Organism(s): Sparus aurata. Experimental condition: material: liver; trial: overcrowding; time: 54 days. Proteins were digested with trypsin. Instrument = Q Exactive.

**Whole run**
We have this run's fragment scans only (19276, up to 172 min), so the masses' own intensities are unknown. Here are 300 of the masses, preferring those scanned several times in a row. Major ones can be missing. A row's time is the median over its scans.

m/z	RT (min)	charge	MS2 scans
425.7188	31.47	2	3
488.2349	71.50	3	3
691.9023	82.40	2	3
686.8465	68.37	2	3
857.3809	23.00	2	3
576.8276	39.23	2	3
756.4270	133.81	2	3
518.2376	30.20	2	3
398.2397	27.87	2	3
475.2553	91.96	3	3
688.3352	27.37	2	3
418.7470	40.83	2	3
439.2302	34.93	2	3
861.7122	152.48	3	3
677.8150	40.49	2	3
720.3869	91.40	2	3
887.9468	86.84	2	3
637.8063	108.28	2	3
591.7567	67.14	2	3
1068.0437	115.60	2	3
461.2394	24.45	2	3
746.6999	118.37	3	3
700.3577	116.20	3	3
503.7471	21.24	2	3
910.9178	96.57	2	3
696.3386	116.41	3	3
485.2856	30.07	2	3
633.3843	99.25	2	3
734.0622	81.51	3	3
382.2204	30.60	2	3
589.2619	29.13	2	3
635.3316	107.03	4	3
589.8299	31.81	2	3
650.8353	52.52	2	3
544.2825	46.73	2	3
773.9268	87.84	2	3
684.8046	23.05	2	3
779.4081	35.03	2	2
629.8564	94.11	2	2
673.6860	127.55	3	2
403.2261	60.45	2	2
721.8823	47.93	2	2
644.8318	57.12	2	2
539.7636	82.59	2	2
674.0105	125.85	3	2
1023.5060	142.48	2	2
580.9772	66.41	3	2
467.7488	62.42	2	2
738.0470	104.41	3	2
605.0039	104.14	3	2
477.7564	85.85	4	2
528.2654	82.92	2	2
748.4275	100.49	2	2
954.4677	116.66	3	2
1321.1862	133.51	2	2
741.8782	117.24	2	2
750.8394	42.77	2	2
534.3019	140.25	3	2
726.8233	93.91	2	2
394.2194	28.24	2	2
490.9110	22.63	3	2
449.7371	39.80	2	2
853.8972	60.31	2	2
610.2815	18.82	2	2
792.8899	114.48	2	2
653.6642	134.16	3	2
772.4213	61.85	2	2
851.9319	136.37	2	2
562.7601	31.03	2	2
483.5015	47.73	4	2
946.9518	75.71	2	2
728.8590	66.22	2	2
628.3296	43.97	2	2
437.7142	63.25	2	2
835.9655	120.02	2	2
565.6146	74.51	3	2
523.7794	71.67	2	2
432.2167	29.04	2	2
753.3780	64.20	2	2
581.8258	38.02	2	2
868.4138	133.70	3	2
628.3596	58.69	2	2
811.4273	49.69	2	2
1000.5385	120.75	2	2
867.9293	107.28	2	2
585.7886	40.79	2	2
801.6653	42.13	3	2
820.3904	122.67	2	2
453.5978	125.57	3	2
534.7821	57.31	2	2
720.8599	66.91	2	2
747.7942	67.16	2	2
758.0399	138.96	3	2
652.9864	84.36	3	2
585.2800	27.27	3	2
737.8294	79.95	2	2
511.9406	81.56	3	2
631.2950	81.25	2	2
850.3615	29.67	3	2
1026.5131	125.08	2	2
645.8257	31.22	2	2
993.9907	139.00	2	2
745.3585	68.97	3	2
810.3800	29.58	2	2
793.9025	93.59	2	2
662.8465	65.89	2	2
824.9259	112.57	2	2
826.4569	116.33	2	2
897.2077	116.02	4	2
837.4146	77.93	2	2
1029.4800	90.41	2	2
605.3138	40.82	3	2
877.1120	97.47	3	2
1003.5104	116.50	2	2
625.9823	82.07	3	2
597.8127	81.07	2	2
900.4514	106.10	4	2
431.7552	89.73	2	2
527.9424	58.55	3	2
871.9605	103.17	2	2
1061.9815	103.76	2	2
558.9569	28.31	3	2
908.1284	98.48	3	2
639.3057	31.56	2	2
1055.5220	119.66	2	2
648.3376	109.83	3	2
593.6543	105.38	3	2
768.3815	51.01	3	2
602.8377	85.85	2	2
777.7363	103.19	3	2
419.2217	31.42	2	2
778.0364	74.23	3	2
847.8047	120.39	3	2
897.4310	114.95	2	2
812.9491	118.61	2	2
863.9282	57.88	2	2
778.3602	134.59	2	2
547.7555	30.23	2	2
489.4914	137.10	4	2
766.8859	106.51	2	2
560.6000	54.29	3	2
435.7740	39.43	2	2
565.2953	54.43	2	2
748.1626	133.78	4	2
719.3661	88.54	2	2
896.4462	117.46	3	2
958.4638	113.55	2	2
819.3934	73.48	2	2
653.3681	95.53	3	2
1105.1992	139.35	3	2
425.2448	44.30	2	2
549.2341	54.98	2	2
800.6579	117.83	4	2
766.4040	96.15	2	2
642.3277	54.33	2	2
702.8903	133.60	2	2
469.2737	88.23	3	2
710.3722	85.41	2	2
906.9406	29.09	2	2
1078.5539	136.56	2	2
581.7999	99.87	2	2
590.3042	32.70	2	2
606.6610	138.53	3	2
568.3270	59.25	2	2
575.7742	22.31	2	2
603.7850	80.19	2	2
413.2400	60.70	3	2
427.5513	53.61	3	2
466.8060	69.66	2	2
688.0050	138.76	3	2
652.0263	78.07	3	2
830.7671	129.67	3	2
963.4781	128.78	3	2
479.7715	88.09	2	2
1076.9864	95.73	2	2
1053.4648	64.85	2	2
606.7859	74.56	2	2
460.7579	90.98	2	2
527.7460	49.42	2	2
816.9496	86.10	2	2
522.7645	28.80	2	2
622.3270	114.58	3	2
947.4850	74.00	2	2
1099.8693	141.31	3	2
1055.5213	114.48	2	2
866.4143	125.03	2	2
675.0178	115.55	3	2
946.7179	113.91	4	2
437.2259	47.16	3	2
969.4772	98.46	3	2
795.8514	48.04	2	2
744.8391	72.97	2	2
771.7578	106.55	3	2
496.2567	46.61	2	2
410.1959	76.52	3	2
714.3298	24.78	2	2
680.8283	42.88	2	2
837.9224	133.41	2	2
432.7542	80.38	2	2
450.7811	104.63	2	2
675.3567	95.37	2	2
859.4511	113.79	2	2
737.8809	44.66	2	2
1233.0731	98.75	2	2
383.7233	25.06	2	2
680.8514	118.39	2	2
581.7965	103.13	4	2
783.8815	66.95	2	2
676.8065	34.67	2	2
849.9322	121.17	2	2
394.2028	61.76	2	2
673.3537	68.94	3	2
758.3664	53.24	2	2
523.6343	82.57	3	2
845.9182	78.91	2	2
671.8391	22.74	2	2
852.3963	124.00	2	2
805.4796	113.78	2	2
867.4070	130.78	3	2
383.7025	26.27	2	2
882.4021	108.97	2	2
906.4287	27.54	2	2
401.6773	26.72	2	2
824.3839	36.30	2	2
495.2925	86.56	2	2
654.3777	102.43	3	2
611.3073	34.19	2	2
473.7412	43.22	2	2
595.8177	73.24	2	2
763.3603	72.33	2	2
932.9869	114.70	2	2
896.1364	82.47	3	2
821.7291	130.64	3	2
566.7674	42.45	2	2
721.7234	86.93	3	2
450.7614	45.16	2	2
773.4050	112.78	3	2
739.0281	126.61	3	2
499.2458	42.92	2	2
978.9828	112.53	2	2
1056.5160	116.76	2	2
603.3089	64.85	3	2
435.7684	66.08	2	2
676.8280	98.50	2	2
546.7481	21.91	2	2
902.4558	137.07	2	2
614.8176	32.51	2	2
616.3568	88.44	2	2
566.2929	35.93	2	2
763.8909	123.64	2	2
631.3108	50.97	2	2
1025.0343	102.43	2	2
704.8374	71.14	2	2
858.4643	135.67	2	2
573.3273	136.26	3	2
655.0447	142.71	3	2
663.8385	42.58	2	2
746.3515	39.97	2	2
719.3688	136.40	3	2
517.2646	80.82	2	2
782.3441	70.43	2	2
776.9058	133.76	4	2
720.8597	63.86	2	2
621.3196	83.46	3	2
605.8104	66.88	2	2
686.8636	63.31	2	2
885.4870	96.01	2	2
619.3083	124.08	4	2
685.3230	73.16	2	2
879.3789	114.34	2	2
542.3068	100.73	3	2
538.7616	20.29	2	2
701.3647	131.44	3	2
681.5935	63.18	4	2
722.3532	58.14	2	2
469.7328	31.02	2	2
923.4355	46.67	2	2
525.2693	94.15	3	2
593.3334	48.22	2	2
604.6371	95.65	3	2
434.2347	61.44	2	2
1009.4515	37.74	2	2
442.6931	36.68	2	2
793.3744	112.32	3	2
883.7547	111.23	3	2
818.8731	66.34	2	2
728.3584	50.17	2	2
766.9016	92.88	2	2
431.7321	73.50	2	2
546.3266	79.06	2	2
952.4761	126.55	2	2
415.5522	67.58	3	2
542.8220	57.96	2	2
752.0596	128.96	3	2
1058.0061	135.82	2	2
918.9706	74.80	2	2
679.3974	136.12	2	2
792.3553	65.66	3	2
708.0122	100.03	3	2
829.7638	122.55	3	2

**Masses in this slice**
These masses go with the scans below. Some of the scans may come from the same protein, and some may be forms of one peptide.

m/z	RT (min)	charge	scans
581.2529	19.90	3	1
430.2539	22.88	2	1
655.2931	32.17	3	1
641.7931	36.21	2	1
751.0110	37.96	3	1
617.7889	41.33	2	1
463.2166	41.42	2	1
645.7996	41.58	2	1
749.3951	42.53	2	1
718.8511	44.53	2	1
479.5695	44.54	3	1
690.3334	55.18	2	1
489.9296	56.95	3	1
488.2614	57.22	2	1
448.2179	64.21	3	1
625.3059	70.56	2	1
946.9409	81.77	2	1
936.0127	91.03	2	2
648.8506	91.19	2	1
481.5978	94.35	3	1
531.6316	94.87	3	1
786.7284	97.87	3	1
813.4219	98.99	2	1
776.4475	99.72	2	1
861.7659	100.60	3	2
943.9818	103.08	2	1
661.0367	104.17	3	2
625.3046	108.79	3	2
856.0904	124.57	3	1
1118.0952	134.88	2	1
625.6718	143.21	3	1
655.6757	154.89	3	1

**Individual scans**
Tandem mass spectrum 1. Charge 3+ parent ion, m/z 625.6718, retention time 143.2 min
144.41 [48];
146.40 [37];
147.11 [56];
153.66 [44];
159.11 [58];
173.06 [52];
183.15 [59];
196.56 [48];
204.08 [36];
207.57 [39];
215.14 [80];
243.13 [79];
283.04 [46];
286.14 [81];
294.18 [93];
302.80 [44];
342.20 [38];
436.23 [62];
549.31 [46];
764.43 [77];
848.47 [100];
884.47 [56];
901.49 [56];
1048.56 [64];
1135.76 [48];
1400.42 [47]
Shortlist:
  DGLSVLELFHGQTLAFK [probable]
Source protein: Threonine synthase-like 2 (THNSL2, A0A671Y9U6)
Explained peaks:
144.41 [48] n/a;
146.40 [37] n/a;
147.11 [56] y1;
153.66 [44] n/a;
159.11 [58] n/a;
173.06 [52] b2;
183.15 [59] n/a;
196.56 [48] n/a;
204.08 [36] n/a;
207.57 [39] n/a;
215.14 [80] n/a;
243.13 [79] n/a;
283.04 [46] n/a;
286.14 [81] b3;
294.18 [93] y2;
302.80 [44] n/a;
342.20 [38] n/a;
436.23 [62] n/a;
549.31 [46] n/a;
764.43 [77] y7;
848.47 [100] n/a;
884.47 [56] n/a;
901.49 [56] y8;
1048.56 [64] y9;
1135.76 [48] n/a;
1400.42 [47] n/a

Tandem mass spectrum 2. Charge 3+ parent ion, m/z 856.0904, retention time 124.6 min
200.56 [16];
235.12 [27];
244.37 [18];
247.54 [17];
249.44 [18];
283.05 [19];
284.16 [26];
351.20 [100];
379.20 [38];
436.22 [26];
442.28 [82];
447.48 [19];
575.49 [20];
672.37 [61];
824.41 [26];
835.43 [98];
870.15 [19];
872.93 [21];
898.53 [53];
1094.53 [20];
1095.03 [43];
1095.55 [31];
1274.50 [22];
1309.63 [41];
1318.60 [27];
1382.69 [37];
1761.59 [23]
Shortlist:
  (pyro)-QPGIGGEVTPHQDATFLYTEPLGR [probable]
Source protein: Phytanoyl-CoA dioxygenase domain-containing protein 1 (PHYHD1, A0A671W6S3)
Explained peaks:
200.56 [16] n/a;
235.12 [27] PH internal;
244.37 [18] n/a;
247.54 [17] n/a;
249.44 [18] n/a;
283.05 [19] n/a;
284.16 [26] n/a;
351.20 [100] a4;
379.20 [38] b4;
436.22 [26] b5;
442.28 [82] y4;
447.48 [19] n/a;
575.49 [20] n/a;
672.37 [61] y6;
824.41 [26] y14^2+;
835.43 [98] y7;
870.15 [19] n/a;
872.93 [21] n/a;
898.53 [53] n/a;
1094.53 [20] y20^2+;
1095.03 [43] y20^2+ isotope;
1095.55 [31] n/a;
1274.50 [22] n/a;
1309.63 [41] n/a;
1318.60 [27] n/a;
1382.69 [37] y12;
1761.59 [23] n/a

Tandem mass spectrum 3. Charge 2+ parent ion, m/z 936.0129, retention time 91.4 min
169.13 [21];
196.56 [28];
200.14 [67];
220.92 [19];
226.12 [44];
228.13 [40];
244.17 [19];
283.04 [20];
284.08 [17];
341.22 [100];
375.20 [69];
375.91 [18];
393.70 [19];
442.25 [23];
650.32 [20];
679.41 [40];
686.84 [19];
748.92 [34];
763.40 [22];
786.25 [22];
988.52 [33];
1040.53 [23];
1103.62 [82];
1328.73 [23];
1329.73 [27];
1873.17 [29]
Shortlist:
  NLFPAPQPNNVPVAAPPK [probable]
Source protein: NAD(P) transhydrogenase, mitochondrial (NNT, A0A671Y162)
Explained peaks:
169.13 [21] n/a;
196.56 [28] n/a;
200.14 [67] a2;
220.92 [19] n/a;
226.12 [44] PQ internal;
228.13 [40] b2;
244.17 [19] y2;
283.04 [20] n/a;
284.08 [17] n/a;
341.22 [100] y3;
375.20 [69] b3;
375.91 [18] n/a;
393.70 [19] n/a;
442.25 [23] n/a;
650.32 [20] PQPNNV internal;
679.41 [40] y7;
686.84 [19] n/a;
748.92 [34] y15^2+;
763.40 [22] n/a;
786.25 [22] n/a;
988.52 [33] n/a;
1040.53 [23] n/a;
1103.62 [82] y11;
1328.73 [23] y13;
1329.73 [27] y13 isotope;
1873.17 [29] n/a

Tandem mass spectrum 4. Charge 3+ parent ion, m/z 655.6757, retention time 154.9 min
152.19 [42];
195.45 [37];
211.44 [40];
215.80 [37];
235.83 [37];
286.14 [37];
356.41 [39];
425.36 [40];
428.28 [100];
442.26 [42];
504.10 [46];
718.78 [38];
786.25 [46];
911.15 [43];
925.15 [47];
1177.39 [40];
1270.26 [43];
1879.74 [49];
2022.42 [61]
Shortlist:
  DGLTEMLGDLMFTIPAIK [possible]
Source protein: Carboxylesterase type B domain-containing protein (A0A671U713), if the peptide is right
Explained peaks:
152.19 [42] n/a;
195.45 [37] n/a;
211.44 [40] n/a;
215.80 [37] n/a;
235.83 [37] n/a;
286.14 [37] b3;
356.41 [39] n/a;
425.36 [40] n/a;
428.28 [100] y4;
442.26 [42] n/a;
504.10 [46] n/a;
718.78 [38] n/a;
786.25 [46] n/a;
911.15 [43] n/a;
925.15 [47] n/a;
1177.39 [40] n/a;
1270.26 [43] n/a;
1879.74 [49] n/a;
2022.42 [61] n/a

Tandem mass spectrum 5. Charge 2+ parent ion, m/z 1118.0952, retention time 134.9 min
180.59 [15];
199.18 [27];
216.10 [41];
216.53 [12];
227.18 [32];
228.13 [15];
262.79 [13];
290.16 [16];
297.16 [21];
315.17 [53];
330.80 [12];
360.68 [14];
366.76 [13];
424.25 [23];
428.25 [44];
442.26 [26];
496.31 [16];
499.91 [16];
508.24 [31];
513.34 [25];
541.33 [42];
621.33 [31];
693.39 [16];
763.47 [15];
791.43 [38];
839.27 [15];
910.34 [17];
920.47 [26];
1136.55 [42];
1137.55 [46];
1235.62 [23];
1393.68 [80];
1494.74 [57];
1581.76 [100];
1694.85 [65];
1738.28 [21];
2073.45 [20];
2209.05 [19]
Shortlist:
  LLSQVLSTGTVTDEGILETMK [confident]
Source protein: Threonine synthase-like 2 (THNSL2, A0A671Y9U6)
Explained peaks:
180.59 [15] n/a;
199.18 [27] a2;
216.10 [41] SQ internal;
216.53 [12] n/a;
227.18 [32] b2;
228.13 [15] QV internal;
262.79 [13] n/a;
290.16 [16] n/a;
297.16 [21] SQV-H2O internal;
315.17 [53] SQV internal;
330.80 [12] n/a;
360.68 [14] n/a;
366.76 [13] n/a;
424.25 [23] b4-H2O;
428.25 [44] LSQV internal;
442.26 [26] b4;
496.31 [16] n/a;
499.91 [16] n/a;
508.24 [31] y4;
513.34 [25] a5;
541.33 [42] b5;
621.33 [31] y5;
693.39 [16] n/a;
763.47 [15] n/a;
791.43 [38] y7;
839.27 [15] n/a;
910.34 [17] n/a;
920.47 [26] y8;
1136.55 [42] y10;
1137.55 [46] y10 isotope;
1235.62 [23] y11;
1393.68 [80] y13;
1494.74 [57] y14;
1581.76 [100] y15;
1694.85 [65] y16;
1738.28 [21] n/a;
2073.45 [20] n/a;
2209.05 [19] n/a

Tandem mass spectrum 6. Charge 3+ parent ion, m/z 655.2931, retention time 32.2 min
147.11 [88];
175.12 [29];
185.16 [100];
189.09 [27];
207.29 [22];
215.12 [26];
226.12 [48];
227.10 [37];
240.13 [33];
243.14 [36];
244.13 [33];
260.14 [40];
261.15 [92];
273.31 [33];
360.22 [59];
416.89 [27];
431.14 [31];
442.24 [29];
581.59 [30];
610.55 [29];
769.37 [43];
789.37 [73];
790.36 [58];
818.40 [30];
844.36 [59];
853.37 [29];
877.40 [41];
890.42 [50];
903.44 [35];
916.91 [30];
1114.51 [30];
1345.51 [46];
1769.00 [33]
Shortlist:
  MKEEQYDHLDEADVNK [probable]
Source protein: Heat shock protein 4b (HSPA4, A0A671WZW0)
Explained peaks:
147.11 [88] y1;
175.12 [29] n/a;
185.16 [100] n/a;
189.09 [27] n/a;
207.29 [22] n/a;
215.12 [26] n/a;
226.12 [48] n/a;
227.10 [37] n/a;
240.13 [33] n/a;
243.14 [36] y2-H2O;
244.13 [33] y2-NH3;
260.14 [40] b2;
261.15 [92] y2;
273.31 [33] n/a;
360.22 [59] y3;
416.89 [27] n/a;
431.14 [31] DEAD internal;
442.24 [29] n/a;
581.59 [30] n/a;
610.55 [29] n/a;
769.37 [43] n/a;
789.37 [73] n/a;
790.36 [58] y7;
818.40 [30] n/a;
844.36 [59] y14-NH3^2+;
853.37 [29] n/a;
877.40 [41] n/a;
890.42 [50] n/a;
903.44 [35] y8;
916.91 [30] y15^2+;
1114.51 [30] n/a;
1345.51 [46] n/a;
1769.00 [33] n/a

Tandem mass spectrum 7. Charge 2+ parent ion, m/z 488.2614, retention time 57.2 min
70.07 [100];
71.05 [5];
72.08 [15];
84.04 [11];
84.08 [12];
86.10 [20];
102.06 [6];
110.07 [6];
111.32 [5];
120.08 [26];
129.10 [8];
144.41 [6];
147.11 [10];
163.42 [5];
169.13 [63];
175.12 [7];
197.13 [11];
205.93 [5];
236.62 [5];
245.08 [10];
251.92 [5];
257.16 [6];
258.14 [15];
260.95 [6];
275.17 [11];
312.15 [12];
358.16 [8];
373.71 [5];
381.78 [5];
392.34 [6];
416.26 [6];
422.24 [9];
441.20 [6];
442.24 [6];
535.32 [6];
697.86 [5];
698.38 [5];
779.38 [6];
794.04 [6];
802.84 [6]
Shortlist:
  PVDELFQK [confident]
Source protein: Carboxylesterase type B domain-containing protein (A0A671U713)
Explained peaks:
70.07 [100] immonium P;
71.05 [5] n/a;
72.08 [15] immonium V;
84.04 [11] immonium E-H2O;
84.08 [12] immonium K-NH3;
86.10 [20] immonium L/I;
102.06 [6] immonium E;
110.07 [6] n/a;
111.32 [5] n/a;
120.08 [26] immonium F;
129.10 [8] y1-H2O;
144.41 [6] n/a;
147.11 [10] y1;
163.42 [5] n/a;
169.13 [63] a2;
175.12 [7] n/a;
197.13 [11] b2;
205.93 [5] n/a;
236.62 [5] n/a;
245.08 [10] DE internal;
251.92 [5] n/a;
257.16 [6] y2-H2O;
258.14 [15] y2-NH3;
260.95 [6] n/a;
275.17 [11] y2;
312.15 [12] b3;
358.16 [8] DEL internal;
373.71 [5] n/a;
381.78 [5] n/a;
392.34 [6] n/a;
416.26 [6] n/a;
422.24 [9] y3;
441.20 [6] b4;
442.24 [6] n/a;
535.32 [6] y4;
697.86 [5] n/a;
698.38 [5] n/a;
779.38 [6] y6;
794.04 [6] n/a;
802.84 [6] n/a

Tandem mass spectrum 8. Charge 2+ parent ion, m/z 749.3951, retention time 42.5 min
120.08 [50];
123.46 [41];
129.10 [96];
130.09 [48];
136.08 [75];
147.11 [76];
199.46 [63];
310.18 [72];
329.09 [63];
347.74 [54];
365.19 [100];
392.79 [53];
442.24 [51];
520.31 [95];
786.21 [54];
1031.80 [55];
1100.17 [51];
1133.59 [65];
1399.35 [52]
Shortlist:
  VGHALHAYEPLYK [probable]
Source protein: Phytanoyl-CoA dioxygenase domain-containing protein 1 (PHYHD1, A0A671W6S3)
Explained peaks:
120.08 [50] n/a;
123.46 [41] n/a;
129.10 [96] a2;
130.09 [48] y1-NH3;
136.08 [75] immonium Y;
147.11 [76] y1;
199.46 [63] n/a;
310.18 [72] y2;
329.09 [63] n/a;
347.74 [54] n/a;
365.19 [100] b4;
392.79 [53] n/a;
442.24 [51] n/a;
520.31 [95] y4;
786.21 [54] n/a;
1031.80 [55] n/a;
1100.17 [51] n/a;
1133.59 [65] y9;
1399.35 [52] n/a

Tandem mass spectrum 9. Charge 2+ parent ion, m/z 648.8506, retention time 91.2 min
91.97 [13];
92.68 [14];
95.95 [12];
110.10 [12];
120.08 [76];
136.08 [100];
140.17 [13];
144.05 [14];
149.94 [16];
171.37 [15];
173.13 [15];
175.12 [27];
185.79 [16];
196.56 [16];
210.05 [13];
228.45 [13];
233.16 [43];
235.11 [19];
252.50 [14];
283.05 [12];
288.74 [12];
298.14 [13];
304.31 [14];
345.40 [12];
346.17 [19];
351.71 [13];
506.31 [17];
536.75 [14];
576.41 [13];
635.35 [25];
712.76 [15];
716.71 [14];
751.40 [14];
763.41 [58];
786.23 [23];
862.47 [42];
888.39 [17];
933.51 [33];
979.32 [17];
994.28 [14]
Shortlist:
  LSYAVQEAFIR [confident]
Source protein: Valine--tRNA ligase (VARS1, A0A671YKS2)
Explained peaks:
91.97 [13] n/a;
92.68 [14] n/a;
95.95 [12] n/a;
110.10 [12] n/a;
120.08 [76] immonium F;
136.08 [100] immonium Y;
140.17 [13] n/a;
144.05 [14] n/a;
149.94 [16] n/a;
171.37 [15] n/a;
173.13 [15] a2;
175.12 [27] y1;
185.79 [16] n/a;
196.56 [16] n/a;
210.05 [13] n/a;
228.45 [13] n/a;
233.16 [43] n/a;
235.11 [19] YA internal;
252.50 [14] n/a;
283.05 [12] n/a;
288.74 [12] n/a;
298.14 [13] n/a;
304.31 [14] n/a;
345.40 [12] n/a;
346.17 [19] b3-H2O;
351.71 [13] n/a;
506.31 [17] y4;
536.75 [14] n/a;
576.41 [13] n/a;
635.35 [25] y5;
712.76 [15] n/a;
716.71 [14] n/a;
751.40 [14] n/a;
763.41 [58] y6;
786.23 [23] n/a;
862.47 [42] y7;
888.39 [17] n/a;
933.51 [33] y8;
979.32 [17] n/a;
994.28 [14] n/a

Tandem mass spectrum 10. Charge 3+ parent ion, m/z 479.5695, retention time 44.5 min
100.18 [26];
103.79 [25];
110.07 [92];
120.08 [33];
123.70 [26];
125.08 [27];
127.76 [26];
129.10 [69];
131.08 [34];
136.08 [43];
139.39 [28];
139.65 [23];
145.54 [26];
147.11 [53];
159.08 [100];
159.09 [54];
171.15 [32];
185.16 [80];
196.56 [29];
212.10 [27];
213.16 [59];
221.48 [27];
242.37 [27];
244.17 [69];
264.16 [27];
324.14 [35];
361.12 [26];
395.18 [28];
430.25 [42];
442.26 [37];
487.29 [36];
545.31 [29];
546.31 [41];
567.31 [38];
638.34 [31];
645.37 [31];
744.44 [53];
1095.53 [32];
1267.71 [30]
Shortlist:
  TGSPNGDGLAHWPK [probable]
Source protein: Carboxylesterase type B domain-containing protein (A0A671U713)
Explained peaks:
100.18 [26] n/a;
103.79 [25] n/a;
110.07 [92] immonium H;
120.08 [33] n/a;
123.70 [26] n/a;
125.08 [27] n/a;
127.76 [26] n/a;
129.10 [69] y1-H2O;
131.08 [34] a2;
136.08 [43] n/a;
139.39 [28] n/a;
139.65 [23] n/a;
145.54 [26] n/a;
147.11 [53] y1;
159.08 [100] b2;
159.09 [54] immonium W;
171.15 [32] n/a;
185.16 [80] n/a;
196.56 [29] n/a;
212.10 [27] n/a;
213.16 [59] n/a;
221.48 [27] n/a;
242.37 [27] n/a;
244.17 [69] y2;
264.16 [27] n/a;
324.14 [35] n/a;
361.12 [26] n/a;
395.18 [28] AHW internal;
430.25 [42] y3;
442.26 [37] n/a;
487.29 [36] n/a;
545.31 [29] n/a;
546.31 [41] n/a;
567.31 [38] y4;
638.34 [31] y5;
645.37 [31] n/a;
744.44 [53] n/a;
1095.53 [32] n/a;
1267.71 [30] n/a

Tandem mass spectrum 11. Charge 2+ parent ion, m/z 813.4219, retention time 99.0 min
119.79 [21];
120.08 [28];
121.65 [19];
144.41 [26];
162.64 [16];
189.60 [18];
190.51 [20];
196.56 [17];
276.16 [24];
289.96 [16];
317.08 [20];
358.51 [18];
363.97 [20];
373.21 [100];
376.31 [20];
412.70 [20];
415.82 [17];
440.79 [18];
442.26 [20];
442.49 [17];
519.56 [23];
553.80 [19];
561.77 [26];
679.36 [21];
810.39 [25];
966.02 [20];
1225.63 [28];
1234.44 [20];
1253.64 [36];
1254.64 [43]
Shortlist:
  DRFLFMTQTLPEK [probable]
Source protein: a variant or close relative of Carboxylesterase type B domain-containing protein (A0A671U713)
Explained peaks:
119.79 [21] n/a;
120.08 [28] immonium F;
121.65 [19] n/a;
144.41 [26] n/a;
162.64 [16] n/a;
189.60 [18] n/a;
190.51 [20] n/a;
196.56 [17] n/a;
276.16 [24] y2;
289.96 [16] n/a;
317.08 [20] n/a;
358.51 [18] n/a;
363.97 [20] n/a;
373.21 [100] y3;
376.31 [20] n/a;
412.70 [20] n/a;
415.82 [17] n/a;
440.79 [18] n/a;
442.26 [20] n/a;
442.49 [17] n/a;
519.56 [23] n/a;
553.80 [19] n/a;
561.77 [26] b9-H2O^2+;
679.36 [21] b5;
810.39 [25] b6;
966.02 [20] n/a;
1225.63 [28] n/a;
1234.44 [20] n/a;
1253.64 [36] b10;
1254.64 [43] b10 isotope

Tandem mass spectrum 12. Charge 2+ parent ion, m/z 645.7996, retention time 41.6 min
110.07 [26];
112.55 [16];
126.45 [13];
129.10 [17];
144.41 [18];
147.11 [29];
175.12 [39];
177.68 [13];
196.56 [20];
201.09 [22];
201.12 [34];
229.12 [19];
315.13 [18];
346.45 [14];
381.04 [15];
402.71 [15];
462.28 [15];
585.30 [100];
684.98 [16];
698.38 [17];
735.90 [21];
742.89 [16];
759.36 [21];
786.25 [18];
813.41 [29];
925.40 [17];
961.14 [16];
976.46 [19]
Shortlist:
  AENYDIPPTDR [confident]
Source protein: E1 ubiquitin-activating enzyme (uba1, A0A671UQN0)
Explained peaks:
110.07 [26] n/a;
112.55 [16] n/a;
126.45 [13] n/a;
129.10 [17] n/a;
144.41 [18] n/a;
147.11 [29] n/a;
175.12 [39] y1;
177.68 [13] n/a;
196.56 [20] n/a;
201.09 [22] b2;
201.12 [34] n/a;
229.12 [19] n/a;
315.13 [18] b3;
346.45 [14] n/a;
381.04 [15] n/a;
402.71 [15] n/a;
462.28 [15] n/a;
585.30 [100] y5;
684.98 [16] n/a;
698.38 [17] y6;
735.90 [21] n/a;
742.89 [16] n/a;
759.36 [21] n/a;
786.25 [18] n/a;
813.41 [29] y7;
925.40 [17] n/a;
961.14 [16] n/a;
976.46 [19] y8

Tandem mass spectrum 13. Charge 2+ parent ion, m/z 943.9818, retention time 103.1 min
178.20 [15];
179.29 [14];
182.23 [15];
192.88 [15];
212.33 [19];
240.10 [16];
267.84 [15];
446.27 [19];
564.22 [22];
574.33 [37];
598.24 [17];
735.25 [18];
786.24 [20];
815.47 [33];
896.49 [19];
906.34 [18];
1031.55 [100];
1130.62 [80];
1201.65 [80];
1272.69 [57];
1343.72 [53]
Shortlist:
  ASQQEAAAVSELQGALASR [probable]
Source protein: Ribosome binding protein 1b (LOC115581698, A0A671V3Q8)
Explained peaks:
178.20 [15] n/a;
179.29 [14] n/a;
182.23 [15] n/a;
192.88 [15] n/a;
212.33 [19] n/a;
240.10 [16] n/a;
267.84 [15] n/a;
446.27 [19] y4;
564.22 [22] n/a;
574.33 [37] y6;
598.24 [17] b6-NH3;
735.25 [18] n/a;
786.24 [20] n/a;
815.47 [33] y8;
896.49 [19] n/a;
906.34 [18] n/a;
1031.55 [100] y10;
1130.62 [80] y11;
1201.65 [80] y12;
1272.69 [57] y13;
1343.72 [53] y14

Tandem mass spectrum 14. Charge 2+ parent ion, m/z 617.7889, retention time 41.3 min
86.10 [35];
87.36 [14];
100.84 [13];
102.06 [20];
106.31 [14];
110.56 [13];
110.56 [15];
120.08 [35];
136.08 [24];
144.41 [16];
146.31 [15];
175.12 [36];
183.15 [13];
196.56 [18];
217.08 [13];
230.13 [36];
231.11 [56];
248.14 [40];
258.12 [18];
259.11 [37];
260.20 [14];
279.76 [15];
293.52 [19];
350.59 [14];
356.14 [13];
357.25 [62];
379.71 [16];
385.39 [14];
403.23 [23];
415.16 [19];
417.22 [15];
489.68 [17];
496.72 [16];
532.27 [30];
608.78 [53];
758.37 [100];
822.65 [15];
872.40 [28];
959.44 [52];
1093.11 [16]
Shortlist:
  QFSNPEEIDR [confident]
Source protein: Pdgfa associated protein 1a (pdap1a, A0A671ULR3)
Explained peaks:
86.10 [35] immonium L/I;
87.36 [14] n/a;
100.84 [13] n/a;
102.06 [20] immonium E;
106.31 [14] n/a;
110.56 [13] n/a;
110.56 [15] n/a;
120.08 [35] immonium F;
136.08 [24] n/a;
144.41 [16] n/a;
146.31 [15] n/a;
175.12 [36] y1;
183.15 [13] n/a;
196.56 [18] n/a;
217.08 [13] n/a;
230.13 [36] n/a;
231.11 [56] n/a;
248.14 [40] a2;
258.12 [18] b2-H2O;
259.11 [37] b2-NH3;
260.20 [14] n/a;
279.76 [15] n/a;
293.52 [19] n/a;
350.59 [14] n/a;
356.14 [13] PEE internal;
357.25 [62] n/a;
379.71 [16] n/a;
385.39 [14] n/a;
403.23 [23] y3;
415.16 [19] n/a;
417.22 [15] n/a;
489.68 [17] n/a;
496.72 [16] n/a;
532.27 [30] y4;
608.78 [53] parent-H2O^2+;
758.37 [100] y6;
822.65 [15] n/a;
872.40 [28] y7;
959.44 [52] y8;
1093.11 [16] n/a

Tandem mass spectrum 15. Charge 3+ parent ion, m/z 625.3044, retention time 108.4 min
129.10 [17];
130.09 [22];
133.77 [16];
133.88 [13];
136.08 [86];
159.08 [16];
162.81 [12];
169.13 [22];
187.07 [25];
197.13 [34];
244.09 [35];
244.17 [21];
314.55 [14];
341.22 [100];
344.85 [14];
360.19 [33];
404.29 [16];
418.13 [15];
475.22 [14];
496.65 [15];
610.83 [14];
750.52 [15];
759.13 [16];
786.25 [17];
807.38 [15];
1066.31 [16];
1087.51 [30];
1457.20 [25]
Shortlist:
  DAGAPVYLYEYQYPPK [probable]
Source protein: Carboxylesterase type B domain-containing protein (A0A671U713)
Explained peaks:
129.10 [17] y1-H2O;
130.09 [22] y1-NH3;
133.77 [16] n/a;
133.88 [13] n/a;
136.08 [86] immonium Y;
159.08 [16] a2;
162.81 [12] n/a;
169.13 [22] PV-CO internal;
187.07 [25] b2;
197.13 [34] PV internal;
244.09 [35] b3;
244.17 [21] y2;
314.55 [14] n/a;
341.22 [100] y3;
344.85 [14] n/a;
360.19 [33] PVY internal;
404.29 [16] n/a;
418.13 [15] n/a;
475.22 [14] n/a;
496.65 [15] n/a;
610.83 [14] n/a;
750.52 [15] n/a;
759.13 [16] n/a;
786.25 [17] n/a;
807.38 [15] n/a;
1066.31 [16] n/a;
1087.51 [30] y8;
1457.20 [25] n/a

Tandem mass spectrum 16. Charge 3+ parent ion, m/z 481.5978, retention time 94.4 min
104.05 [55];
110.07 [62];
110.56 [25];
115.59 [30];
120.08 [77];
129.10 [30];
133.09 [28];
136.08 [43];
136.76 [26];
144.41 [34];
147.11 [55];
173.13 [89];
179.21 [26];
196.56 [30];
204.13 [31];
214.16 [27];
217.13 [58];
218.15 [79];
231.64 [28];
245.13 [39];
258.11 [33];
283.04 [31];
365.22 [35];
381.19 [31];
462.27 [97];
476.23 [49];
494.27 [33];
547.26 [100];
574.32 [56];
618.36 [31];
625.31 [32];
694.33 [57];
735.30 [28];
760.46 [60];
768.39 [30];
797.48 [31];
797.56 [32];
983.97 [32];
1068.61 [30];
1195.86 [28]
Shortlist:
  EAGVHAFLGVPFAK [probable]
Source protein: Carboxylesterase type B domain-containing protein (A0A671U713)
Explained peaks:
104.05 [55] n/a;
110.07 [62] immonium H;
110.56 [25] n/a;
115.59 [30] n/a;
120.08 [77] immonium F;
129.10 [30] y1-H2O;
133.09 [28] n/a;
136.08 [43] n/a;
136.76 [26] n/a;
144.41 [34] n/a;
147.11 [55] y1;
173.13 [89] n/a;
179.21 [26] n/a;
196.56 [30] n/a;
204.13 [31] n/a;
214.16 [27] n/a;
217.13 [58] PF-CO internal;
218.15 [79] y2;
231.64 [28] y4^2+;
245.13 [39] PF internal;
258.11 [33] b3;
283.04 [31] n/a;
365.22 [35] y3;
381.19 [31] n/a;
462.27 [97] y4;
476.23 [49] b5-H2O;
494.27 [33] n/a;
547.26 [100] b6-H2O;
574.32 [56] n/a;
618.36 [31] y6;
625.31 [32] n/a;
694.33 [57] b7-H2O;
735.30 [28] n/a;
760.46 [60] n/a;
768.39 [30] n/a;
797.48 [31] n/a;
797.56 [32] n/a;
983.97 [32] n/a;
1068.61 [30] n/a;
1195.86 [28] n/a

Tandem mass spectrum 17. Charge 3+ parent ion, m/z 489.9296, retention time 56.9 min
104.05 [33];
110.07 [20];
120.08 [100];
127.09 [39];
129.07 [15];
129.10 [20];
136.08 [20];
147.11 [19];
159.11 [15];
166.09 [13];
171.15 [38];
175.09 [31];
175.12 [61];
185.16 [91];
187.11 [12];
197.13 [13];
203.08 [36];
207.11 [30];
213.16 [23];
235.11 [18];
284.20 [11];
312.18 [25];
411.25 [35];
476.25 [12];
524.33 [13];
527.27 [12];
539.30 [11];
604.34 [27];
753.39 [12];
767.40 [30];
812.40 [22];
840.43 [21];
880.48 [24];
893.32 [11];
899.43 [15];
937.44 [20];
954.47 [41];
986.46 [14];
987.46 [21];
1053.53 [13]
Shortlist:
  LVAMVNSNDIVHR [confident]
Source protein: Threonine synthase-like 2 (THNSL2, A0A671Y9U6)
Explained peaks:
104.05 [33] immonium M;
110.07 [20] immonium H;
120.08 [100] n/a;
127.09 [39] n/a;
129.07 [15] n/a;
129.10 [20] n/a;
136.08 [20] n/a;
147.11 [19] n/a;
159.11 [15] n/a;
166.09 [13] n/a;
171.15 [38] n/a;
175.09 [31] AM-CO internal;
175.12 [61] y1;
185.16 [91] a2;
187.11 [12] n/a;
197.13 [13] n/a;
203.08 [36] AM internal;
207.11 [30] n/a;
213.16 [23] b2;
235.11 [18] n/a;
284.20 [11] b3;
312.18 [25] y2;
411.25 [35] y3;
476.25 [12] n/a;
524.33 [13] y4;
527.27 [12] y9^2+;
539.30 [11] n/a;
604.34 [27] n/a;
753.39 [12] y6;
767.40 [30] n/a;
812.40 [22] b8-NH3;
840.43 [21] y7;
880.48 [24] n/a;
893.32 [11] n/a;
899.43 [15] n/a;
937.44 [20] y8-NH3;
954.47 [41] y8;
986.46 [14] n/a;
987.46 [21] n/a;
1053.53 [13] y9

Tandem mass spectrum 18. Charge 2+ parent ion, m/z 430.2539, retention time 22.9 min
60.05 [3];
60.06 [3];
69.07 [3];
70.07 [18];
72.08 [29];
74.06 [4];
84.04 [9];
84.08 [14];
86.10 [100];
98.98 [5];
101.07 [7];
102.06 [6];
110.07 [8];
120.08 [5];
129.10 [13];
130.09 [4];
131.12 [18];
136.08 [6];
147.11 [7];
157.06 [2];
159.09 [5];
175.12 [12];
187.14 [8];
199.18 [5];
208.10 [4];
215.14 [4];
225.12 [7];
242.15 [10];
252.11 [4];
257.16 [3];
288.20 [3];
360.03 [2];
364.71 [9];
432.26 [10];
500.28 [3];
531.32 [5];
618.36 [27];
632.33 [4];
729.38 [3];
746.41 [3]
Shortlist:
  IQSVSAVR [confident]
Source protein: Threonine synthase-like 2 (THNSL2, A0A671Y9U6)
Explained peaks:
60.05 [3] immonium S;
60.06 [3] n/a;
69.07 [3] n/a;
70.07 [18] n/a;
72.08 [29] immonium V;
74.06 [4] n/a;
84.04 [9] immonium Q-NH3;
84.08 [14] n/a;
86.10 [100] immonium L/I;
98.98 [5] n/a;
101.07 [7] immonium Q;
102.06 [6] n/a;
110.07 [8] n/a;
120.08 [5] n/a;
129.10 [13] n/a;
130.09 [4] n/a;
131.12 [18] n/a;
136.08 [6] n/a;
147.11 [7] n/a;
157.06 [2] n/a;
159.09 [5] n/a;
175.12 [12] y1;
187.14 [8] n/a;
199.18 [5] n/a;
208.10 [4] n/a;
215.14 [4] n/a;
225.12 [7] b2-NH3;
242.15 [10] b2;
252.11 [4] n/a;
257.16 [3] y2-NH3;
288.20 [3] n/a;
360.03 [2] n/a;
364.71 [9] y7-H2O^2+;
432.26 [10] y4;
500.28 [3] n/a;
531.32 [5] y5;
618.36 [27] y6;
632.33 [4] n/a;
729.38 [3] y7-NH3;
746.41 [3] y7

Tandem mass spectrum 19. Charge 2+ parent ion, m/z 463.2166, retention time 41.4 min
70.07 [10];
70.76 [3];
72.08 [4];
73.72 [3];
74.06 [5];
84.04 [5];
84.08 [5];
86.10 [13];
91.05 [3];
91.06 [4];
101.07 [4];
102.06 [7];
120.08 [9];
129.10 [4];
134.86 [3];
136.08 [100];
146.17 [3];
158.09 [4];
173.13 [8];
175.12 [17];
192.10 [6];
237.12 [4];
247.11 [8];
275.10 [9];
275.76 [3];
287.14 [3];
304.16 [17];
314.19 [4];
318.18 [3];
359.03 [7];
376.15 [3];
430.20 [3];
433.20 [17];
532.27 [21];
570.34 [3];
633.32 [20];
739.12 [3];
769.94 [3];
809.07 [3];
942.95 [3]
Shortlist:
  (ac)-SYTVEER [confident]
Source protein: inorganic diphosphatase (PPA1, A0A671XX14)
Explained peaks:
70.07 [10] n/a;
70.76 [3] n/a;
72.08 [4] immonium V;
73.72 [3] n/a;
74.06 [5] immonium T;
84.04 [5] immonium E-H2O;
84.08 [5] n/a;
86.10 [13] n/a;
91.05 [3] n/a;
91.06 [4] n/a;
101.07 [4] n/a;
102.06 [7] a1;
120.08 [9] n/a;
129.10 [4] n/a;
134.86 [3] n/a;
136.08 [100] immonium Y;
146.17 [3] n/a;
158.09 [4] y1-NH3;
173.13 [8] n/a;
175.12 [17] y1;
192.10 [6] n/a;
237.12 [4] n/a;
247.11 [8] n/a;
275.10 [9] b2-H2O;
275.76 [3] n/a;
287.14 [3] y2-NH3;
304.16 [17] y2;
314.19 [4] n/a;
318.18 [3] n/a;
359.03 [7] n/a;
376.15 [3] b3-H2O;
430.20 [3] n/a;
433.20 [17] y3;
532.27 [21] y4;
570.34 [3] n/a;
633.32 [20] y5;
739.12 [3] n/a;
769.94 [3] n/a;
809.07 [3] n/a;
942.95 [3] n/a

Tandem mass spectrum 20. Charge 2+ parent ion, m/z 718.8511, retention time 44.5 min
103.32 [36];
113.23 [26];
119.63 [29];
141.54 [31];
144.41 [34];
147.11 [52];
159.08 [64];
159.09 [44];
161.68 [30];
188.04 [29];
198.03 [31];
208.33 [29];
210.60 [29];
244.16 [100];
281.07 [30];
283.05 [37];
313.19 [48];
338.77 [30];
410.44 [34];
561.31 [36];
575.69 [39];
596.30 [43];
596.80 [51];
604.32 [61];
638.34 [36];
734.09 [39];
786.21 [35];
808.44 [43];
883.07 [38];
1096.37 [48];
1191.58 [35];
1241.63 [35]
Same neutral mass as scan 10, in a different charge state and at about the same time. The peaks in common include scan 10's b2, y1, y2 and y5.
Shortlist:
  TGSPNGDGLAHWPK [probable]
Source protein: Carboxylesterase type B domain-containing protein (A0A671U713)
Explained peaks:
103.32 [36] n/a;
113.23 [26] n/a;
119.63 [29] n/a;
141.54 [31] n/a;
144.41 [34] n/a;
147.11 [52] y1;
159.08 [64] b2;
159.09 [44] immonium W;
161.68 [30] n/a;
188.04 [29] n/a;
198.03 [31] n/a;
208.33 [29] n/a;
210.60 [29] n/a;
244.16 [100] y2;
281.07 [30] n/a;
283.05 [37] n/a;
313.19 [48] n/a;
338.77 [30] n/a;
410.44 [34] n/a;
561.31 [36] n/a;
575.69 [39] n/a;
596.30 [43] y11^2+;
596.80 [51] y11^2+ isotope;
604.32 [61] n/a;
638.34 [36] y5;
734.09 [39] n/a;
786.21 [35] n/a;
808.44 [43] y7;
883.07 [38] n/a;
1096.37 [48] n/a;
1191.58 [35] y11;
1241.63 [35] n/a

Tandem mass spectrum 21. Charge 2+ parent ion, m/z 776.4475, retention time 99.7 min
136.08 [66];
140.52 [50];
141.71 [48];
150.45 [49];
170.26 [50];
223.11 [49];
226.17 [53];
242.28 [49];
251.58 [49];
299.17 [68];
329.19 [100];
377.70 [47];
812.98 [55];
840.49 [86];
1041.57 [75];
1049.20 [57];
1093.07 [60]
Shortlist:
  LQGVLNSSPLTLPGR [probable]
Source protein: NAD(P) transhydrogenase, mitochondrial (NNT, A0A671Y162)
Explained peaks:
136.08 [66] n/a;
140.52 [50] n/a;
141.71 [48] n/a;
150.45 [49] n/a;
170.26 [50] n/a;
223.11 [49] n/a;
226.17 [53] n/a;
242.28 [49] n/a;
251.58 [49] n/a;
299.17 [68] b3;
329.19 [100] y3;
377.70 [47] n/a;
812.98 [55] n/a;
840.49 [86] y8;
1041.57 [75] y10;
1049.20 [57] n/a;
1093.07 [60] n/a

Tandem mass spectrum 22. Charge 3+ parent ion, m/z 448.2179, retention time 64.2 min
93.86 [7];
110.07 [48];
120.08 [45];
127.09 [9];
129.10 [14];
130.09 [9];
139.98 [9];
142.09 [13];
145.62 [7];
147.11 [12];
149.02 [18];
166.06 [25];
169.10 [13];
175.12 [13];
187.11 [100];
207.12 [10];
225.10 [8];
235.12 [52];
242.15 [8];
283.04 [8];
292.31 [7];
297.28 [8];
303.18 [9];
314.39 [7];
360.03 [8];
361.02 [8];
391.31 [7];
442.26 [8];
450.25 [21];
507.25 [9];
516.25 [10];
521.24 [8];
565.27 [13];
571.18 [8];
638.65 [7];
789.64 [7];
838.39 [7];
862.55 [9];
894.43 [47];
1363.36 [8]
Shortlist:
  DVPHSLEDFQR [confident]
Source protein: 3-hydroxyacyl-CoA dehydrogenase type-2 (HSD17B10, A0A671VGZ6)
Explained peaks:
93.86 [7] n/a;
110.07 [48] immonium H;
120.08 [45] immonium F;
127.09 [9] n/a;
129.10 [14] n/a;
130.09 [9] n/a;
139.98 [9] n/a;
142.09 [13] n/a;
145.62 [7] n/a;
147.11 [12] n/a;
149.02 [18] n/a;
166.06 [25] n/a;
169.10 [13] n/a;
175.12 [13] y1;
187.11 [100] a2;
207.12 [10] PH-CO internal;
225.10 [8] HS internal;
235.12 [52] PH internal;
242.15 [8] n/a;
283.04 [8] n/a;
292.31 [7] n/a;
297.28 [8] n/a;
303.18 [9] y2;
314.39 [7] n/a;
360.03 [8] n/a;
361.02 [8] n/a;
391.31 [7] n/a;
442.26 [8] n/a;
450.25 [21] y3;
507.25 [9] y8-H2O^2+;
516.25 [10] y8^2+;
521.24 [8] n/a;
565.27 [13] y4;
571.18 [8] n/a;
638.65 [7] n/a;
789.64 [7] n/a;
838.39 [7] n/a;
862.55 [9] n/a;
894.43 [47] y7;
1363.36 [8] n/a

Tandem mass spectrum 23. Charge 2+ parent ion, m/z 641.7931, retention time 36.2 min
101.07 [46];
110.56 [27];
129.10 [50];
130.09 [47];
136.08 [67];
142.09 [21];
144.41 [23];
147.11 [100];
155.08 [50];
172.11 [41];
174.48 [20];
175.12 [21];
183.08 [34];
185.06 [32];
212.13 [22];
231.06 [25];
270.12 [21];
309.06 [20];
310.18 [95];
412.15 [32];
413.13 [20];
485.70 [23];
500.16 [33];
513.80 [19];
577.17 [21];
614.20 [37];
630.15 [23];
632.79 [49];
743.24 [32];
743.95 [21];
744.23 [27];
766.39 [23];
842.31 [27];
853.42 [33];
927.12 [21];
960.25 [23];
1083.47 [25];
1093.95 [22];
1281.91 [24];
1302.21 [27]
Shortlist:
  QADDSDEVIYK [probable]
Source protein: Lamin B2 (LMNB2, A0A671Y0Q6)
Explained peaks:
101.07 [46] a1;
110.56 [27] n/a;
129.10 [50] y1-H2O;
130.09 [47] y1-NH3;
136.08 [67] immonium Y;
142.09 [21] n/a;
144.41 [23] n/a;
147.11 [100] y1;
155.08 [50] n/a;
172.11 [41] a2;
174.48 [20] n/a;
175.12 [21] n/a;
183.08 [34] b2-NH3;
185.06 [32] n/a;
212.13 [22] n/a;
231.06 [25] DD internal;
270.12 [21] n/a;
309.06 [20] n/a;
310.18 [95] y2;
412.15 [32] b4-H2O;
413.13 [20] b4-NH3;
485.70 [23] n/a;
500.16 [33] b5-NH3;
513.80 [19] n/a;
577.17 [21] n/a;
614.20 [37] b6-H2O;
630.15 [23] n/a;
632.79 [49] parent-H2O^2+;
743.24 [32] b7-H2O;
743.95 [21] n/a;
744.23 [27] b7-NH3;
766.39 [23] y6;
842.31 [27] b8-H2O;
853.42 [33] y7;
927.12 [21] n/a;
960.25 [23] n/a;
1083.47 [25] y9;
1093.95 [22] n/a;
1281.91 [24] n/a;
1302.21 [27] n/a

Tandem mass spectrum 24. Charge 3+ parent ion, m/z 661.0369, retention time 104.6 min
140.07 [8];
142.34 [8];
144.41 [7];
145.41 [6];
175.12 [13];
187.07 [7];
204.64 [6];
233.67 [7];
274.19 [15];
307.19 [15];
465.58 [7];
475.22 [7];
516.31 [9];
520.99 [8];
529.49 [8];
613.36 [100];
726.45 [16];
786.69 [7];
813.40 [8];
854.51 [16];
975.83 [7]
Shortlist: unknown

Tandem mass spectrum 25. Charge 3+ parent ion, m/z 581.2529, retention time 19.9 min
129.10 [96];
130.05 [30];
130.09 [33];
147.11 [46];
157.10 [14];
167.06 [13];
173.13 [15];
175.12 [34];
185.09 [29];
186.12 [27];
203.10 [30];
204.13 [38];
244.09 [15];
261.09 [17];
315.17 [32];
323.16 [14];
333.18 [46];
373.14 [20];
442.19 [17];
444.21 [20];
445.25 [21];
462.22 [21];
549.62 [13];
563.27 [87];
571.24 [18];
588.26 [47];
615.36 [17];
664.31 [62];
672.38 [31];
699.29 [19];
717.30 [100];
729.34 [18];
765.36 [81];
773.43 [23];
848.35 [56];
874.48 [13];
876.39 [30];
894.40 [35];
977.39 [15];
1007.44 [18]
Shortlist:
  KSENEEMETTTEEGK [confident]
Source protein: Heat shock protein 4b (HSPA4, A0A671WZW0)
Explained peaks:
129.10 [96] y1-H2O;
130.05 [30] n/a;
130.09 [33] y1-NH3;
147.11 [46] y1;
157.10 [14] n/a;
167.06 [13] n/a;
173.13 [15] n/a;
175.12 [34] n/a;
185.09 [29] TT-H2O internal;
186.12 [27] y2-H2O;
203.10 [30] TT internal;
204.13 [38] y2;
244.09 [15] EN internal;
261.09 [17] EM internal;
315.17 [32] y3-H2O;
323.16 [14] n/a;
333.18 [46] y3;
373.14 [20] ENE internal;
442.19 [17] b4-NH3;
444.21 [20] y4-H2O;
445.25 [21] n/a;
462.22 [21] y4;
549.62 [13] n/a;
563.27 [87] y5;
571.24 [18] b5-NH3;
588.26 [47] b5;
615.36 [17] n/a;
664.31 [62] y6;
672.38 [31] n/a;
699.29 [19] y12^2+;
717.30 [100] b6;
729.34 [18] n/a;
765.36 [81] y7;
773.43 [23] n/a;
848.35 [56] b7;
874.48 [13] n/a;
876.39 [30] y8-H2O;
894.40 [35] y8;
977.39 [15] b8;
1007.44 [18] y9-H2O

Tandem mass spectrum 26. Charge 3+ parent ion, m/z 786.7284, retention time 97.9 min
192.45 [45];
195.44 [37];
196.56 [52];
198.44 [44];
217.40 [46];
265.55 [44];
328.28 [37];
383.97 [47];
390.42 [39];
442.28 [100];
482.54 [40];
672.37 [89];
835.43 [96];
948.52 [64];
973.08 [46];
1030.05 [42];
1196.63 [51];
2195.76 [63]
Relative to scan 2, this peptide measures about 208.09 Da lighter. Recurring here: that scan's y4, y6 and y7.
Shortlist:
  GIGGEVTPHQDATFLYTEPLGR [possible]
Source protein: Phytanoyl-CoA dioxygenase domain-containing protein 1 (PHYHD1, A0A671W6S3), if the peptide is right
Explained peaks:
192.45 [45] n/a;
195.44 [37] n/a;
196.56 [52] n/a;
198.44 [44] n/a;
217.40 [46] n/a;
265.55 [44] n/a;
328.28 [37] n/a;
383.97 [47] n/a;
390.42 [39] n/a;
442.28 [100] y4;
482.54 [40] n/a;
672.37 [89] y6;
835.43 [96] y7;
948.52 [64] y8;
973.08 [46] n/a;
1030.05 [42] n/a;
1196.63 [51] y10;
2195.76 [63] n/a

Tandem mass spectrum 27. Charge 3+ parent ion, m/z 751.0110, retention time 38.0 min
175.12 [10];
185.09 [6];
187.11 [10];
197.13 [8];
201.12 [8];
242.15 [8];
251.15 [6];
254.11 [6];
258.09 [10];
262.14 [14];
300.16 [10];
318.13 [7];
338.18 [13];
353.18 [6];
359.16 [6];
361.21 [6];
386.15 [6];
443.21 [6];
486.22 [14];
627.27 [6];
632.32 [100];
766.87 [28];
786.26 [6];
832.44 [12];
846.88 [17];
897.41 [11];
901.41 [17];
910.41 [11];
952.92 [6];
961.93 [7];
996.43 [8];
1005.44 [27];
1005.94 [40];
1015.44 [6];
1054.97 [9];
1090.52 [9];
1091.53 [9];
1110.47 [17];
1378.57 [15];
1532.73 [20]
Shortlist:
  AAVSETC(cam)PC(cam)GKEESIPSSVDK [confident]
Source protein: inorganic diphosphatase (PPA1, A0A671XX14)
Explained peaks:
175.12 [10] n/a;
185.09 [6] PS internal;
187.11 [10] VS internal;
197.13 [8] n/a;
201.12 [8] SI internal;
242.15 [8] b3;
251.15 [6] n/a;
254.11 [6] n/a;
258.09 [10] C(cam)P internal;
262.14 [14] y2;
300.16 [10] n/a;
318.13 [7] SET internal;
338.18 [13] n/a;
353.18 [6] n/a;
359.16 [6] n/a;
361.21 [6] y3;
386.15 [6] n/a;
443.21 [6] PC(cam)GK internal;
486.22 [14] PSSVD internal;
627.27 [6] n/a;
632.32 [100] y6;
766.87 [28] y14^2+;
786.26 [6] n/a;
832.44 [12] y8;
846.88 [17] y15^2+;
897.41 [11] y16^2+;
901.41 [17] n/a;
910.41 [11] n/a;
952.92 [6] y17-H2O^2+;
961.93 [7] y17^2+;
996.43 [8] y18-H2O^2+;
1005.44 [27] y18^2+;
1005.94 [40] y18^2+ isotope;
1015.44 [6] n/a;
1054.97 [9] y19^2+;
1090.52 [9] y10;
1091.53 [9] y10 isotope;
1110.47 [17] n/a;
1378.57 [15] n/a;
1532.73 [20] y14

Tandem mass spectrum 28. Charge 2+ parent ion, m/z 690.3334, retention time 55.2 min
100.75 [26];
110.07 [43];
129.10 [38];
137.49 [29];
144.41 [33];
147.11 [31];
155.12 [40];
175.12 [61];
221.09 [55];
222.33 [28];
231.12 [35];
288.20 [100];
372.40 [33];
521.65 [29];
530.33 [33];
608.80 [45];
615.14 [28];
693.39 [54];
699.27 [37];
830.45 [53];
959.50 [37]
Shortlist:
  YGAEEHYLEIR [confident]
Source protein: Carboxylesterase type B domain-containing protein (A0A671U713)
Explained peaks:
100.75 [26] n/a;
110.07 [43] immonium H;
129.10 [38] n/a;
137.49 [29] n/a;
144.41 [33] n/a;
147.11 [31] n/a;
155.12 [40] n/a;
175.12 [61] y1;
221.09 [55] b2;
222.33 [28] n/a;
231.12 [35] n/a;
288.20 [100] y2;
372.40 [33] n/a;
521.65 [29] n/a;
530.33 [33] y4;
608.80 [45] y10^2+;
615.14 [28] n/a;
693.39 [54] y5;
699.27 [37] n/a;
830.45 [53] y6;
959.50 [37] y7

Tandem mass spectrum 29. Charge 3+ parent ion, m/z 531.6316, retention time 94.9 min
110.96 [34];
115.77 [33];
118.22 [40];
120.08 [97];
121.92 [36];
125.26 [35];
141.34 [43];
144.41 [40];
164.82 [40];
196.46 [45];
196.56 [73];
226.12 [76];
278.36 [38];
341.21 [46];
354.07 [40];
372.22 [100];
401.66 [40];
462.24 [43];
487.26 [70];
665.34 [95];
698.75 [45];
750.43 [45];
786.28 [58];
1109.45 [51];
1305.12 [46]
Shortlist:
  DRFVFLTQTLPQK [possible]
Source protein: Carboxylesterase type B domain-containing protein (A0A671U713), if the peptide is right
Explained peaks:
110.96 [34] n/a;
115.77 [33] n/a;
118.22 [40] n/a;
120.08 [97] immonium F;
121.92 [36] n/a;
125.26 [35] n/a;
141.34 [43] n/a;
144.41 [40] n/a;
164.82 [40] n/a;
196.46 [45] n/a;
196.56 [73] n/a;
226.12 [76] n/a;
278.36 [38] n/a;
341.21 [46] n/a;
354.07 [40] n/a;
372.22 [100] y3;
401.66 [40] n/a;
462.24 [43] n/a;
487.26 [70] n/a;
665.34 [95] b5;
698.75 [45] n/a;
750.43 [45] n/a;
786.28 [58] n/a;
1109.45 [51] n/a;
1305.12 [46] n/a

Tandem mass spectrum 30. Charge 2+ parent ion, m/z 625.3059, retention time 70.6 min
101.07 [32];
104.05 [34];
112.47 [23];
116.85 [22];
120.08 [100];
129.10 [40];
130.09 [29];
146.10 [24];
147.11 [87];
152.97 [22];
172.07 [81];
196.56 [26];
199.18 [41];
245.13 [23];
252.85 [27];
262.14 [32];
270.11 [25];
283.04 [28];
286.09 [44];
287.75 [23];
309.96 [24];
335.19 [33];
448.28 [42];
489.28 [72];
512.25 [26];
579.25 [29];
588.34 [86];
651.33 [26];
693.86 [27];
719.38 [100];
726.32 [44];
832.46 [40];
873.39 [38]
Shortlist:
  GNMDLMVSQVR [confident]
Source protein: Kynurenine formamidase (AFMID, A0A671TJU1)
Explained peaks:
101.07 [32] immonium Q;
104.05 [34] immonium M;
112.47 [23] n/a;
116.85 [22] n/a;
120.08 [100] n/a;
129.10 [40] n/a;
130.09 [29] n/a;
146.10 [24] n/a;
147.11 [87] n/a;
152.97 [22] n/a;
172.07 [81] b2;
196.56 [26] n/a;
199.18 [41] n/a;
245.13 [23] n/a;
252.85 [27] n/a;
262.14 [32] n/a;
270.11 [25] n/a;
283.04 [28] n/a;
286.09 [44] b3-NH3;
287.75 [23] n/a;
309.96 [24] n/a;
335.19 [33] n/a;
448.28 [42] n/a;
489.28 [72] y4;
512.25 [26] n/a;
579.25 [29] n/a;
588.34 [86] y5;
651.33 [26] n/a;
693.86 [27] n/a;
719.38 [100] y6;
726.32 [44] n/a;
832.46 [40] y7;
873.39 [38] n/a

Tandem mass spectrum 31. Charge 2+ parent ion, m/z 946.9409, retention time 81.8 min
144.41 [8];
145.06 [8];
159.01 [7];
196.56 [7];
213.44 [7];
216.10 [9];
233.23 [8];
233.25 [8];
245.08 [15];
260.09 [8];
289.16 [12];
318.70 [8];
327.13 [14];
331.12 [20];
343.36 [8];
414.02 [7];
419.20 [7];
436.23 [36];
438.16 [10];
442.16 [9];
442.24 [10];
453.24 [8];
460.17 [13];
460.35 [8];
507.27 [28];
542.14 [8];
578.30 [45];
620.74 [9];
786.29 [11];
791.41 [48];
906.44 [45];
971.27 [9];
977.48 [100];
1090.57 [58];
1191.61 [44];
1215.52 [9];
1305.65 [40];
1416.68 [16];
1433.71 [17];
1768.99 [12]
Shortlist:
  SGADEQNTLADNVAAFNR [confident]
Source protein: (S)-2-hydroxy-acid oxidase (hao1, A0A671VAE1)
Explained peaks:
144.41 [8] n/a;
145.06 [8] b2;
159.01 [7] n/a;
196.56 [7] n/a;
213.44 [7] n/a;
216.10 [9] b3;
233.23 [8] n/a;
233.25 [8] n/a;
245.08 [15] DE internal;
260.09 [8] n/a;
289.16 [12] y2;
318.70 [8] n/a;
327.13 [14] n/a;
331.12 [20] b4;
343.36 [8] n/a;
414.02 [7] n/a;
419.20 [7] y3-NH3;
436.23 [36] y3;
438.16 [10] n/a;
442.16 [9] b5-H2O;
442.24 [10] n/a;
453.24 [8] n/a;
460.17 [13] b5;
460.35 [8] n/a;
507.27 [28] y4;
542.14 [8] n/a;
578.30 [45] y5;
620.74 [9] n/a;
786.29 [11] b8-NH3;
791.41 [48] y7;
906.44 [45] y8;
971.27 [9] n/a;
977.48 [100] y9;
1090.57 [58] y10;
1191.61 [44] y11;
1215.52 [9] n/a;
1305.65 [40] y12;
1416.68 [16] y13-NH3;
1433.71 [17] y13;
1768.99 [12] n/a

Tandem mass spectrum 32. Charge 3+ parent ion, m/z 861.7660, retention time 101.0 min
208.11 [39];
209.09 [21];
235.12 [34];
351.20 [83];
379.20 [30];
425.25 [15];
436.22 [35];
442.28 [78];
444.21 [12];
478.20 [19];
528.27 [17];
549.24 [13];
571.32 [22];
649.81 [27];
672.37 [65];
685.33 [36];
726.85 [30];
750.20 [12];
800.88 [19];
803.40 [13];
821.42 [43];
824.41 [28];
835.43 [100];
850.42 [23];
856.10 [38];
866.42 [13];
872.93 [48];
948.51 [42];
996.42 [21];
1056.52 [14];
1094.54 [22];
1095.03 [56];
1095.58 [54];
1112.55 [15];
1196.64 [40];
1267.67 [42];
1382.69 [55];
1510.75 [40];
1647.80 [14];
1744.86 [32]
Compared with scan 2, the neutral mass is about 17.03 Da heavier. Shared peaks include scan 2's y4, y6, y7, y12, y14^2+ and y20^2+.
Shortlist:
  QPGIGGEVTPHQDATFLYTEPLGR [confident]
Source protein: Phytanoyl-CoA dioxygenase domain-containing protein 1 (PHYHD1, A0A671W6S3)
Explained peaks:
208.11 [39] b2-H2O;
209.09 [21] b2-NH3;
235.12 [34] PH internal;
351.20 [83] n/a;
379.20 [30] b4-NH3;
425.25 [15] y4-NH3;
436.22 [35] b5-NH3;
442.28 [78] y4;
444.21 [12] n/a;
478.20 [19] PHQD internal;
528.27 [17] b11-H2O^2+;
549.24 [13] PHQDA internal;
571.32 [22] y5;
649.81 [27] b13-H2O^2+;
672.37 [65] y6;
685.33 [36] b14-H2O^2+;
726.85 [30] n/a;
750.20 [12] n/a;
800.88 [19] n/a;
803.40 [13] n/a;
821.42 [43] b9-H2O;
824.41 [28] y14^2+;
835.43 [100] y7;
850.42 [23] n/a;
856.10 [38] parent-NH3^3+;
866.42 [13] b17-NH3^2+;
872.93 [48] y15^2+;
948.51 [42] y8;
996.42 [21] n/a;
1056.52 [14] b11-NH3;
1094.54 [22] y20^2+;
1095.03 [56] y20^2+ isotope;
1095.58 [54] y9;
1112.55 [15] n/a;
1196.64 [40] y10;
1267.67 [42] y11;
1382.69 [55] y12;
1510.75 [40] y13;
1647.80 [14] y14;
1744.86 [32] y15

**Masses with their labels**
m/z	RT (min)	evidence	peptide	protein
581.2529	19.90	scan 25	KSENEEMETTTEEGK	HSPA4
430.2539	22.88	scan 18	IQSVSAVR	THNSL2
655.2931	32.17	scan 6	MKEEQYDHLDEADVNK	HSPA4
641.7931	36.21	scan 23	QADDSDEVIYK	LMNB2
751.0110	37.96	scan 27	AAVSETC(cam)PC(cam)GKEESIPSSVDK	PPA1
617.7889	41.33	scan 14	QFSNPEEIDR	pdap1a
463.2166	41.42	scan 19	(ac)-SYTVEER	PPA1
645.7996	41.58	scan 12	AENYDIPPTDR	uba1
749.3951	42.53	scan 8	VGHALHAYEPLYK	PHYHD1
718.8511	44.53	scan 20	TGSPNGDGLAHWPK	Carboxylesterase type B domain-containing protein (A0A671U713)
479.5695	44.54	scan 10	TGSPNGDGLAHWPK	Carboxylesterase type B domain-containing protein (A0A671U713)
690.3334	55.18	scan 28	YGAEEHYLEIR	Carboxylesterase type B domain-containing protein (A0A671U713)
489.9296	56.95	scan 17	LVAMVNSNDIVHR	THNSL2
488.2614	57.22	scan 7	PVDELFQK	Carboxylesterase type B domain-containing protein (A0A671U713)
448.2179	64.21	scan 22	DVPHSLEDFQR	HSD17B10
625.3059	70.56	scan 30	GNMDLMVSQVR	AFMID
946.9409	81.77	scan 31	SGADEQNTLADNVAAFNR	hao1
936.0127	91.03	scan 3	NLFPAPQPNNVPVAAPPK	NNT
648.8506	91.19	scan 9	LSYAVQEAFIR	VARS1
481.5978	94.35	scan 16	EAGVHAFLGVPFAK	Carboxylesterase type B domain-containing protein (A0A671U713)
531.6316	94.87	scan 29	DRFVFLTQTLPQK (uncertain)	Carboxylesterase type B domain-containing protein (A0A671U713), if the peptide is right
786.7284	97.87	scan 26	GIGGEVTPHQDATFLYTEPLGR (uncertain)	PHYHD1, if the peptide is right
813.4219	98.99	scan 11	DRFLFMTQTLPEK	a variant or close relative of Carboxylesterase type B domain-containing protein (A0A671U713)
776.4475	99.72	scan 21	LQGVLNSSPLTLPGR	NNT
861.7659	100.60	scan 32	QPGIGGEVTPHQDATFLYTEPLGR	PHYHD1
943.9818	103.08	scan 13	ASQQEAAAVSELQGALASR	Ribosome binding protein 1b (A0A671V3Q8)
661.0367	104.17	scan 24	unknown	-
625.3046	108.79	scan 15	DAGAPVYLYEYQYPPK	Carboxylesterase type B domain-containing protein (A0A671U713)
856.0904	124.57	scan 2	(pyro)-QPGIGGEVTPHQDATFLYTEPLGR	PHYHD1
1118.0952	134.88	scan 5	LLSQVLSTGTVTDEGILETMK	THNSL2
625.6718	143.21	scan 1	DGLSVLELFHGQTLAFK	THNSL2
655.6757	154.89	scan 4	DGLTEMLGDLMFTIPAIK (uncertain)	Carboxylesterase type B domain-containing protein (A0A671U713), if the peptide is right

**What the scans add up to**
- Scans 1, 5, 17 and 18: 4 peptides of Threonine synthase-like 2 (THNSL2, A0A671Y9U6). These scans cover residues 97-113, 284-296, 362-382 and 473-480 of its 488 residues.
- Scans 2, 8 and 32: 2 peptides of Phytanoyl-CoA dioxygenase domain-containing protein 1 (PHYHD1, A0A671W6S3). These scans cover residues 117-129 and 160-183 of its 302 residues. Scan 26 may belong here too.
- Scans 3 and 21: 2 peptides of NAD(P) transhydrogenase, mitochondrial (NNT, A0A671Y162). These scans cover residues 435-452 and 764-778 of its 1087 residues.
- Scans 6 and 25: 2 peptides of Heat shock protein 4b (HSPA4, A0A671WZW0). These scans cover residues 545-559 and 721-736 of its 844 residues.
- Scans 7, 10, 11, 15, 16, 20 and 28: 6 peptides of Carboxylesterase type B domain-containing protein (A0A671U713) or of its close relatives. Scans 4 and 29 may belong here too.
- Scans 19 and 27: 2 peptides of inorganic diphosphatase (PPA1, A0A671XX14). These scans cover residues 2-8 and 264-284 of its 291 residues.